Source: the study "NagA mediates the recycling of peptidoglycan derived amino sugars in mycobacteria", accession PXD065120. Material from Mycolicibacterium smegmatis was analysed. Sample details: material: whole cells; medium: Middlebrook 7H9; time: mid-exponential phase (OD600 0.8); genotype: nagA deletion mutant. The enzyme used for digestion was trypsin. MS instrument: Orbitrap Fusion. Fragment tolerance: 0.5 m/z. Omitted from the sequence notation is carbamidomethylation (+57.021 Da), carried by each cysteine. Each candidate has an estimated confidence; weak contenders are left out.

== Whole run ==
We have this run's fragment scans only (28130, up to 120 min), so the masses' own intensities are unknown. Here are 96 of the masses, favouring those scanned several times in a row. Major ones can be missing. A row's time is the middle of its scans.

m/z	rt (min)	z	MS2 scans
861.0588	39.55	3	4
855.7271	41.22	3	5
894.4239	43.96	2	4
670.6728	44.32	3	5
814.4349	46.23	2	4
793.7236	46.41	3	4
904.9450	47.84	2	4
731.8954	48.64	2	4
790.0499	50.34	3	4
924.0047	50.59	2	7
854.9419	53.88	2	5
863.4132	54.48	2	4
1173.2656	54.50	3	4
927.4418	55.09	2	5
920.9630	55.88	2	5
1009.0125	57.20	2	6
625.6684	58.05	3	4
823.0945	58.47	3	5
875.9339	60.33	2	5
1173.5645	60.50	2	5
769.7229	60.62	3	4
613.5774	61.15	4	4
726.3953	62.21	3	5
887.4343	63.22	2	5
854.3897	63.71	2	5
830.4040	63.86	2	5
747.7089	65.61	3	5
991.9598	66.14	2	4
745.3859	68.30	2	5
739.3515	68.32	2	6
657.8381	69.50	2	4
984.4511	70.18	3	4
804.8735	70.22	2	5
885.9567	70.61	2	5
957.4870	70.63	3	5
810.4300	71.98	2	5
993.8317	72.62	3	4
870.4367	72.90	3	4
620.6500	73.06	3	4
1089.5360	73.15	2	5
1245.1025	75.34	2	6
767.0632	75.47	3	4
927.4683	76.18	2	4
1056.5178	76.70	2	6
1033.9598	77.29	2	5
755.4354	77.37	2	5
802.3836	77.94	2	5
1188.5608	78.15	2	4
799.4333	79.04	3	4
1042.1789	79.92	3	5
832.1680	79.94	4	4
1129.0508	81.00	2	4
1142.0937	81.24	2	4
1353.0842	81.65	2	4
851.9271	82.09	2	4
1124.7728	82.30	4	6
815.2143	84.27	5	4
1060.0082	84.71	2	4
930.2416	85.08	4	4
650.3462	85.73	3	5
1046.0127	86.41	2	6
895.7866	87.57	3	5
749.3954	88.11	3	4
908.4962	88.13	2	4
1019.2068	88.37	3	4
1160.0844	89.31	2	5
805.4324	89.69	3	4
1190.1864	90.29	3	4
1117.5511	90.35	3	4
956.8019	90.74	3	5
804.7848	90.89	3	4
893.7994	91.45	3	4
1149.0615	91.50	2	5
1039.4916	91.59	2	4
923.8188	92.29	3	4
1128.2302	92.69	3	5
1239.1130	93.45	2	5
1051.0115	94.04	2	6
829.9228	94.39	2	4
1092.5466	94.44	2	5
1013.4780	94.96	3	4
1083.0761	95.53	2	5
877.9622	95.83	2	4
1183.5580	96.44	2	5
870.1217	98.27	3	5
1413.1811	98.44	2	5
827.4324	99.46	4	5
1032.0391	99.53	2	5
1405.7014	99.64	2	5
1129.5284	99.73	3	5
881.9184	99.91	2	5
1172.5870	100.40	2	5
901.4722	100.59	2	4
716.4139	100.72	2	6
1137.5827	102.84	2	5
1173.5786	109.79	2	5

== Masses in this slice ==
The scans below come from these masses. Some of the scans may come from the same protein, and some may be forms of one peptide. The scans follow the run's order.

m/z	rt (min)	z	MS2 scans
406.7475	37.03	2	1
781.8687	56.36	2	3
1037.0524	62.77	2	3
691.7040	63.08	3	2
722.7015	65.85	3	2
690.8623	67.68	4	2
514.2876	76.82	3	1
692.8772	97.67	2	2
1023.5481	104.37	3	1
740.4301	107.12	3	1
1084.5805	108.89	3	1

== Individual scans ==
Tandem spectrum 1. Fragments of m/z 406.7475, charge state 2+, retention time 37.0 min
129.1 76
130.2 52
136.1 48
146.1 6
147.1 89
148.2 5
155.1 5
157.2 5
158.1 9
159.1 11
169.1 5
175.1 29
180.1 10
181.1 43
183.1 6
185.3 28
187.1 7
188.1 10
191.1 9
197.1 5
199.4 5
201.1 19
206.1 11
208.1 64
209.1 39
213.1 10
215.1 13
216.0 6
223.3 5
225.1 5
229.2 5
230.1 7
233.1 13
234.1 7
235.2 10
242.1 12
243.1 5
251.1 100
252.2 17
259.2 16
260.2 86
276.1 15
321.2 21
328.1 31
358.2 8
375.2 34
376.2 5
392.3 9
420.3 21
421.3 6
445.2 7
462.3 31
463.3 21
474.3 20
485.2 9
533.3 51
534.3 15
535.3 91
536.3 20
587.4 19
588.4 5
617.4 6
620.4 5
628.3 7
Best match: QPLVDLK
Confidence: 99%
Protein: Conserved hypothetical membrane protein (MSMEI_0236, I7FVV1)
Interpreted peaks: 147.1 [y1], 260.2 [y2], 375.2 [y3], 474.3 [y4], 587.4 [y5], 129.1 [y1-H2O], 242.1 [y2-H2O], 358.2 [y3-NH3], 208.1 [b2-H2O], 321.2 [b3-H2O], 420.3 [b4-H2O], 535.3 [b5-H2O], 376.2 [y3 13C], 588.4 [y5 13C]

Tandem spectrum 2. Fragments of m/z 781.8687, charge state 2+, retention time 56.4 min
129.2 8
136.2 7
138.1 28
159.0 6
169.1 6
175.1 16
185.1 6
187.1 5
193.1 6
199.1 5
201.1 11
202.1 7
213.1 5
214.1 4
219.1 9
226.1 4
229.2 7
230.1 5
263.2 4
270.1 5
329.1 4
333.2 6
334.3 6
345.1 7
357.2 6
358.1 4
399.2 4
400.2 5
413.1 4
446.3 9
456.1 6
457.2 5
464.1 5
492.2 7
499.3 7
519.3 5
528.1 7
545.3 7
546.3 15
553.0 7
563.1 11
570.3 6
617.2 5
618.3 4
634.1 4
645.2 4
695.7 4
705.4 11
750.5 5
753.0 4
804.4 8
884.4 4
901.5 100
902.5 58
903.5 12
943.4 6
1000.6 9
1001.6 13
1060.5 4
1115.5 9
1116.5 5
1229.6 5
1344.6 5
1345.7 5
Best match: AM(ox)DNDVPVCVLSAR
Confidence: 99%
Protein: Transcriptional regulatory protein PrrA (prrA, A0R407)
Interpreted peaks: 175.1 [y1], 333.2 [y3], 446.3 [y4], 705.4 [y6], 804.4 [y7], 901.5 [y8], 1000.6 [y9], 1115.5 [y10], 1229.6 [y11], 1344.6 [y12], 219.1 [b2], 563.1 [b5], 229.2 [y2-NH3], 884.4 [y8-NH3], 201.1 [b2-H2O], 546.3 [b5-NH3], 645.2 [b6-NH3], 902.5 [y8 13C], 1116.5 [y10 13C]

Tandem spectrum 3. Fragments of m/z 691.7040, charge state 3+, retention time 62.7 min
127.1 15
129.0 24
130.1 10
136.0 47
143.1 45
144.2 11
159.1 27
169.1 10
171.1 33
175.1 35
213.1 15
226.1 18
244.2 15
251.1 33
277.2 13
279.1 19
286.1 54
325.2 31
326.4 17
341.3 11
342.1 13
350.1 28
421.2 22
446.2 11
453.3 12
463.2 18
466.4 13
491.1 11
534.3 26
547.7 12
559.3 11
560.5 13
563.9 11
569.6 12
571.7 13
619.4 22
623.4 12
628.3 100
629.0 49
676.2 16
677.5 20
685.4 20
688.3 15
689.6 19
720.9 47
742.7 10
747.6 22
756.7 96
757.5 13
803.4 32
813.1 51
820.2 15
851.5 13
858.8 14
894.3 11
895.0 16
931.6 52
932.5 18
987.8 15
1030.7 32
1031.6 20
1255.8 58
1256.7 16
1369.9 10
Best match: VADYLAANPQVKDELTAVR
Confidence: 99%
Protein: Conserved hypothetical membrane protein (MSMEI_0236, I7FVV1)
Interpreted peaks: 175.1 [y1], 446.2 [y4], 559.3 [y5], 688.3 [y6], 803.4 [y7], 931.6 [y8], 466.4 [y8²⁺], 1030.7 [y9], 1255.8 [y11], 628.3 [y11²⁺], 1369.9 [y12], 720.9 [y13²⁺], 756.7 [y14²⁺], 813.1 [y15²⁺], 987.8 [y18²⁺], 171.1 [b2], 286.1 [b3], 571.7 [b11²⁺], 619.4 [y11-H2O²⁺], 747.6 [y14-H2O²⁺], 143.1 [a2], 421.2 [a4], 534.3 [a5], 136.0 [imm Y], 932.5 [y8 13C], 1031.6 [y9 13C], 1256.7 [y11 13C]

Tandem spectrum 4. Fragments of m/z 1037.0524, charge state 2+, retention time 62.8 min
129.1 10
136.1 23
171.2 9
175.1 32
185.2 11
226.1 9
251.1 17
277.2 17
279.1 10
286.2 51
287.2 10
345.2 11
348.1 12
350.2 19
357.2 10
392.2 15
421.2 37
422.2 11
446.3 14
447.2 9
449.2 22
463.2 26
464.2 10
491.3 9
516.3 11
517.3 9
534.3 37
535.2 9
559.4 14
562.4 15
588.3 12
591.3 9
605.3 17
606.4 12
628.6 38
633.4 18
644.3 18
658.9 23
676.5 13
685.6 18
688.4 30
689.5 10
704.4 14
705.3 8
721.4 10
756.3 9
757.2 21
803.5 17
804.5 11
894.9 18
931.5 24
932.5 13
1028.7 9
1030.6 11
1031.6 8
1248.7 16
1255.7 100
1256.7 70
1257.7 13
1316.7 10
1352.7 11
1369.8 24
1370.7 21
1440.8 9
The same neutral mass as scan 3, at another charge and at about the same time. Recurring here: that scan's y5, y6, y7, y8, y9, y11, y11²⁺ and y12.
Best match: VADYLAANPQVKDELTAVR
Confidence: 99%
Protein: Conserved hypothetical membrane protein (MSMEI_0236, I7FVV1)
Interpreted peaks: 175.1 [y1], 345.2 [y3], 446.3 [y4], 559.4 [y5], 688.4 [y6], 803.5 [y7], 931.5 [y8], 1030.6 [y9], 1255.7 [y11], 628.6 [y11²⁺], 1369.8 [y12], 685.6 [y12²⁺], 1440.8 [y13], 171.2 [b2], 286.2 [b3], 449.2 [b4], 562.4 [b5], 633.4 [b6], 704.4 [b7], 1352.7 [y12-NH3], 421.2 [a4], 534.3 [a5], 605.3 [a6], 676.5 [y12-H2O²⁺ or a7], 136.1 [imm Y], 689.5 [y6 13C], 705.3 [b7 13C], 804.5 [y7 13C], 932.5 [y8 13C], 1031.6 [y9 13C], 1256.7 [y11 13C], 1370.7 [y12 13C]

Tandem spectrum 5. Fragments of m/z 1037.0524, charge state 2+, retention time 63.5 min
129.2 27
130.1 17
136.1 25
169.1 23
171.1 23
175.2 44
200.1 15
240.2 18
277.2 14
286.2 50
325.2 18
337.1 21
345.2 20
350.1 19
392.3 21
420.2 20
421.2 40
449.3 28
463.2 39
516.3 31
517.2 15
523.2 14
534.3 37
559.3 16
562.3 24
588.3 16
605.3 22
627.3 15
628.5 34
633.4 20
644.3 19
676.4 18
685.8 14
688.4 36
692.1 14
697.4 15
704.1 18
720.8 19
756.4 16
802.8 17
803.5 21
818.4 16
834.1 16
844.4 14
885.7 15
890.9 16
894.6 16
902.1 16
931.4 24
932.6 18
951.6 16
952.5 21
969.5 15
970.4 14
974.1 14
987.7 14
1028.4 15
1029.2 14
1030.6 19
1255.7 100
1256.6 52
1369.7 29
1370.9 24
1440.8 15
The same precursor as scan 4. Recurring here: scan 4's y6, y7, y8, y9, y11, y11²⁺, y12 and y13.
Best match: VADYLAANPQVKDELTAVR
Confidence: 99%
Protein: Conserved hypothetical membrane protein (MSMEI_0236, I7FVV1)
Interpreted peaks: 175.2 [y1], 345.2 [y3], 559.3 [y5], 688.4 [y6], 803.5 [y7], 931.4 [y8], 1030.6 [y9], 516.3 [y9²⁺], 1255.7 [y11], 628.5 [y11²⁺], 1369.7 [y12], 1440.8 [y13], 720.8 [y13²⁺], 756.4 [y14²⁺], 894.6 [y16²⁺], 987.7 [y18²⁺], 171.1 [b2], 286.2 [b3], 449.3 [b4], 562.3 [b5], 633.4 [b6], 818.4 [b8], 421.2 [a4], 534.3 [a5], 605.3 [a6], 676.4 [a7], 136.1 [imm Y], 932.6 [y8 13C], 1256.6 [y11 13C], 1370.9 [y12 13C]

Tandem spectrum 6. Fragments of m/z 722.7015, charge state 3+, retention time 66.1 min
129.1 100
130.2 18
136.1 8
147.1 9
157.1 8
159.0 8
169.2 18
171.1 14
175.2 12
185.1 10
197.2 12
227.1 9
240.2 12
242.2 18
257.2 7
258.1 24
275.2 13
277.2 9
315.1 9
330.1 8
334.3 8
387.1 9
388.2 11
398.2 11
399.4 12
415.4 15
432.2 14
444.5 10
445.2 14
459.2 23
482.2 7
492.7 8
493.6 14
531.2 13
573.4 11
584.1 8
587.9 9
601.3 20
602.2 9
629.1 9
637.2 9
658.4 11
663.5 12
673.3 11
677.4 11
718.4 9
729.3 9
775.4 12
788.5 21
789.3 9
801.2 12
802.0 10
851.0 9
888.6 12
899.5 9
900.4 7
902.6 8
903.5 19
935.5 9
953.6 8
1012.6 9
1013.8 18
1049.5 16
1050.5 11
Best match: LKPAFEGVGAM(ox)GGFDDVALQK
Confidence: 99%
Protein: Acetyl-CoA acetyltransferase (MSMEG_5721, A0R466)
Interpreted peaks: 147.1 [y1], 275.2 [y2], 388.2 [y3], 459.2 [y4], 673.3 [y6], 788.5 [y7], 935.5 [y8], 1049.5 [y10], 242.2 [b2], 899.5 [b9], 587.9 [b12²⁺], 129.1 [y1-H2O], 257.2 [y2-H2O], 258.1 [y2-NH3], 658.4 [a6], 1050.5 [y10 13C]

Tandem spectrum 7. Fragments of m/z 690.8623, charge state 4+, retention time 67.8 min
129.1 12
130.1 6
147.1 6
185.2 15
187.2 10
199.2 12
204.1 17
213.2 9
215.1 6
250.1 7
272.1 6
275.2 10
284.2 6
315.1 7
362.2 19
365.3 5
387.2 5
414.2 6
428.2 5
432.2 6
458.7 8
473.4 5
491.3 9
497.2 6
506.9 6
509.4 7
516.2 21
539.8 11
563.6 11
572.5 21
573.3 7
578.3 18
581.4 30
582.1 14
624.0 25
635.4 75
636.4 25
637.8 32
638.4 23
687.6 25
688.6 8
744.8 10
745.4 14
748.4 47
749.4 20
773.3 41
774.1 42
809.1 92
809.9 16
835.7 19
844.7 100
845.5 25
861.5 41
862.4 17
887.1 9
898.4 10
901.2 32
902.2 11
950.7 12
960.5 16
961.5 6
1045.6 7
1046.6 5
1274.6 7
Best match: INHVHTGGNSSGIVDGAALVLIGSESAGK
Confidence: 99%
Protein: Acetyl-CoA acetyltransferase (MSMEG_5721, A0R466)
Interpreted peaks: 147.1 [y1], 204.1 [y2], 275.2 [y3], 362.2 [y4], 491.3 [y5], 578.3 [y6], 635.4 [y7], 748.4 [y8], 861.5 [y9], 960.5 [y10], 365.3 [b3], 509.4 [b10²⁺], 581.4 [b12²⁺], 1274.6 [b13], 637.8 [b13²⁺], 687.6 [b14²⁺], 458.7 [b14³⁺], 744.8 [b15²⁺], 773.3 [b16²⁺], 516.2 [b16³⁺], 809.1 [b17²⁺], 539.8 [b17³⁺], 844.7 [b18²⁺], 563.6 [b18³⁺], 901.2 [b19²⁺], 950.7 [b20²⁺], 129.1 [y1-H2O], 187.2 [y2-NH3], 473.4 [y5-H2O], 835.7 [b18-H2O²⁺], 636.4 [y7 13C], 749.4 [y8 13C], 862.4 [y9 13C], 961.5 [y10 13C]

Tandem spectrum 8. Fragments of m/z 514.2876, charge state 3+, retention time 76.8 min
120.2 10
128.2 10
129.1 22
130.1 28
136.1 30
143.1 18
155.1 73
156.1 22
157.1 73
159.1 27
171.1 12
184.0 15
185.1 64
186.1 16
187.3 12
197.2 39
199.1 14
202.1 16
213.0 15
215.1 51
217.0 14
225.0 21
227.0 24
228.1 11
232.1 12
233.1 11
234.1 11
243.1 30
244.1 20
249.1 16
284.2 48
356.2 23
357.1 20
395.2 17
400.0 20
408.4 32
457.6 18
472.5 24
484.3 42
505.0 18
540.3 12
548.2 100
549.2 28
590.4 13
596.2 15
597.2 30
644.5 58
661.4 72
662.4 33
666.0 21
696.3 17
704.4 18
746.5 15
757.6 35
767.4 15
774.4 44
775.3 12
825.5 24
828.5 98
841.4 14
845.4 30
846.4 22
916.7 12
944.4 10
Best match: REFDLLAVLAEHK
Confidence: 99%
Protein: Transcriptional regulatory protein PrrA (prrA, A0R407)
Interpreted peaks: 284.2 [y2], 484.3 [y4], 597.2 [y5], 696.3 [y6], 767.4 [y7], 548.2 [b4], 661.4 [b5], 774.4 [b6], 845.4 [b7], 944.4 [b8], 130.1 [y1-NH3], 395.2 [y3-H2O], 129.1 [a1 or y1-H2O], 120.2 [imm F], 549.2 [b4 13C], 662.4 [b5 13C], 775.3 [b6 13C]

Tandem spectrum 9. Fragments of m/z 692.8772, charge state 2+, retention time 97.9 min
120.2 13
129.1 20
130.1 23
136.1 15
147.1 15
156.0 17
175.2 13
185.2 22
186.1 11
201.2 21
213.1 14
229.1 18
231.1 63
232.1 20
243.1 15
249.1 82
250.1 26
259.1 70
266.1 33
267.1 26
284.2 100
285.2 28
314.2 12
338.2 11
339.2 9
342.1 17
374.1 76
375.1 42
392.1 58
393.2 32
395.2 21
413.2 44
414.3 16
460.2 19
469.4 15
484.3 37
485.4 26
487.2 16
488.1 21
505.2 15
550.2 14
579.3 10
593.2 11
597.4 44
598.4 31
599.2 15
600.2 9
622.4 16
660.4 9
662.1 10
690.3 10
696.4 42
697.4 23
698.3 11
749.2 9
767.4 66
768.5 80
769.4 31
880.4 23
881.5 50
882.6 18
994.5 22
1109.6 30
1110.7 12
Against scan 8, the neutral mass is about 156.10 Da lighter. The peaks in common include scan 8's y2, y4, y5, y6 and y7. Moved by the same mass: that scan's b4 to 392.1 (b3 here), b5 to 505.2 (b4 here).
Best match: EFDLLAVLAEHK
Confidence: 99%
Protein: Transcriptional regulatory protein PrrA (prrA, A0R407)
Interpreted peaks: 147.1 [y1], 284.2 [y2], 413.2 [y3], 484.3 [y4], 597.4 [y5], 696.4 [y6], 767.4 [y7], 880.4 [y8], 392.1 [b3], 505.2 [b4], 129.1 [y1-H2O], 130.1 [y1-NH3], 266.1 [y2-H2O], 395.2 [y3-H2O], 579.3 [y5-H2O], 259.1 [b2-H2O], 374.1 [b3-H2O], 487.2 [b4-H2O], 249.1 [a2], 120.2 [imm F], 414.3 [y3 13C], 697.4 [y6 13C]

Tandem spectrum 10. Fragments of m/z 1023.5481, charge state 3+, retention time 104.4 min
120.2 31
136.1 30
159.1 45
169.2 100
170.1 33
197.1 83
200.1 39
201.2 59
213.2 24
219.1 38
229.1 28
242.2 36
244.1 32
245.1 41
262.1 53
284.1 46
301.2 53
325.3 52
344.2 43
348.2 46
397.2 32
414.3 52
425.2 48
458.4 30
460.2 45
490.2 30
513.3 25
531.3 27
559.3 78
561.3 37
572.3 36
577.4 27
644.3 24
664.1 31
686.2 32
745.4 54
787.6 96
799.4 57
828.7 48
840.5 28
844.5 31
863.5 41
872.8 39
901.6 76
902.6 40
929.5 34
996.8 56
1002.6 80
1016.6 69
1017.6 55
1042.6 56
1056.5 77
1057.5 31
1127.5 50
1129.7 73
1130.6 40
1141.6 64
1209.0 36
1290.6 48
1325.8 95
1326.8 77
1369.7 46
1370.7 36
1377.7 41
Best match: SATETRPDAIVLDINM(ox)PVLDGVSVVTALR
Confidence: 99%
Protein: Transcriptional regulatory protein PrrA (prrA, A0R407)
Interpreted peaks: 460.2 [y4], 559.3 [y5], 745.4 [y7], 844.5 [y8], 901.6 [y9], 1016.6 [y10], 1129.7 [y11], 1325.8 [y13], 1290.6 [y24²⁺], 159.1 [b2], 490.2 [b5], 929.5 [b9], 1042.6 [b10], 1141.6 [b11], 1369.7 [b13], 799.4 [b15²⁺], 872.8 [b16²⁺], 242.2 [b3-H2O], 840.5 [b8-H2O], 902.6 [y9 13C], 1017.6 [y10 13C], 1130.6 [y11 13C], 1326.8 [y13 13C], 1370.7 [b13 13C]

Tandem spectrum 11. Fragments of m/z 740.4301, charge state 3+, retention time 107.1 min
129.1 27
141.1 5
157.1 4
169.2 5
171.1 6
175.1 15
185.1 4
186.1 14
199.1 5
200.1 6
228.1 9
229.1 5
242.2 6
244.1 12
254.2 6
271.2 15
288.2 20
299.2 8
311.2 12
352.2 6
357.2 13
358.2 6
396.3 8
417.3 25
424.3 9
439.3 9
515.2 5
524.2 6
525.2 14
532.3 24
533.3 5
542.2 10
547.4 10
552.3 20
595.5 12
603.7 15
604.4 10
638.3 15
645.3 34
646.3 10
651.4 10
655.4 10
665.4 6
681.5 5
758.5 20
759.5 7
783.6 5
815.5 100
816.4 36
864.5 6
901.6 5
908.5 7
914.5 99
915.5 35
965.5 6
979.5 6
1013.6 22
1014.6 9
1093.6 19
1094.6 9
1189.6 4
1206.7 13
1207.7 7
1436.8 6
Best match: GGALNEIKPVNLVVGLIDELR
Confidence: 99%
Protein: Acetyl-CoA acetyltransferase (MSMEG_5721, A0R466)
Interpreted peaks: 175.1 [y1], 288.2 [y2], 417.3 [y3], 532.3 [y4], 645.3 [y5], 758.5 [y6], 815.5 [y7], 914.5 [y8], 1013.6 [y9], 1436.8 [y13], 186.1 [b3], 299.2 [b4], 542.2 [b6], 655.4 [b7], 979.5 [b10], 1093.6 [b11], 547.4 [b11²⁺], 1206.7 [b12], 157.1 [y1-H2O], 515.2 [y4-NH3], 396.3 [b5-NH3], 524.2 [b6-H2O], 525.2 [b6-NH3], 638.3 [b7-NH3], 1189.6 [b12-NH3], 271.2 [y2-NH3 or a4], 533.3 [y4 13C], 646.3 [y5 13C], 759.5 [y6 13C], 816.4 [y7 13C], 915.5 [y8 13C], 1014.6 [y9 13C], 1094.6 [b11 13C], 1207.7 [b12 13C]

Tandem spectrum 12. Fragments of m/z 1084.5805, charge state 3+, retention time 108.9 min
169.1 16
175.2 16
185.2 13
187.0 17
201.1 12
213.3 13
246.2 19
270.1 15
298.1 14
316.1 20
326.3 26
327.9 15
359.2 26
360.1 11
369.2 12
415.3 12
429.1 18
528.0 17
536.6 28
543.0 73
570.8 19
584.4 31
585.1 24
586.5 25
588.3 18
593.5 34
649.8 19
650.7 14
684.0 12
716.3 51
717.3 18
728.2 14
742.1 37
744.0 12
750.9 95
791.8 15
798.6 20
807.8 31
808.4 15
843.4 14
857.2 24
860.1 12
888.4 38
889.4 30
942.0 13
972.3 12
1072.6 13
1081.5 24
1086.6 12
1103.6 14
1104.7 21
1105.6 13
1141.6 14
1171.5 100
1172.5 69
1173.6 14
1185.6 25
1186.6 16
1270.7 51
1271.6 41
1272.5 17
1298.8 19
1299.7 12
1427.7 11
Best match: VRFPNLDETLISDLVLGVVSPVGDQGGDIAR
Confidence: 99%
Protein: Acetyl-CoA acetyltransferase (MSMEG_5721, A0R466)
Interpreted peaks: 175.2 [y1], 246.2 [y2], 359.2 [y3], 588.3 [y6], 716.3 [y7], 888.4 [y9], 543.0 [y11²⁺], 1171.5 [y12], 1270.7 [y13], 1072.6 [b9], 1185.6 [b10], 593.5 [b10²⁺], 1298.8 [b11], 649.8 [b11²⁺], 750.9 [b13²⁺], 807.8 [b14²⁺], 857.2 [b15²⁺], 942.0 [b17²⁺], 717.3 [y7 13C], 1172.5 [y12 13C], 1186.6 [b10 13C], 1271.6 [y13 13C], 1299.7 [b11 13C]

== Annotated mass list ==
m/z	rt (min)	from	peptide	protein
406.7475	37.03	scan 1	QPLVDLK	Conserved hypothetical membrane protein (I7FVV1)
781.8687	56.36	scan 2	AM(ox)DNDVPVCVLSAR	prrA
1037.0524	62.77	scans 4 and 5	VADYLAANPQVKDELTAVR	Conserved hypothetical membrane protein (I7FVV1)
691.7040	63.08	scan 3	VADYLAANPQVKDELTAVR	Conserved hypothetical membrane protein (I7FVV1)
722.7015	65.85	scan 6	LKPAFEGVGAM(ox)GGFDDVALQK	Acetyl-CoA acetyltransferase (A0R466)
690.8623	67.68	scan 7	INHVHTGGNSSGIVDGAALVLIGSESAGK	Acetyl-CoA acetyltransferase (A0R466)
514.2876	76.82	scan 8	REFDLLAVLAEHK	prrA
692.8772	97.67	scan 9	EFDLLAVLAEHK	prrA
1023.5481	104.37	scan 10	SATETRPDAIVLDINM(ox)PVLDGVSVVTALR	prrA
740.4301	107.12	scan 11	GGALNEIKPVNLVVGLIDELR	Acetyl-CoA acetyltransferase (A0R466)
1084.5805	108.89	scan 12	VRFPNLDETLISDLVLGVVSPVGDQGGDIAR	Acetyl-CoA acetyltransferase (A0R466)

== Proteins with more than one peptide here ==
- Scans 1, 3, 4 and 5: 2 peptides of Conserved hypothetical membrane protein (MSMEI_0236, I7FVV1). These scans cover residues 89-114 of its 126 residues.
- Scans 2, 8, 9 and 10: 4 peptides of Transcriptional regulatory protein PrrA (prrA, A0R407). These scans cover residues 49-91 and 166-178 of its 236 residues.
- Scans 6, 7, 11 and 12: 4 peptides of Acetyl-CoA acetyltransferase (MSMEG_5721, A0R466). These scans cover residues 20-71, 221-241 and 248-276 of its 403 residues.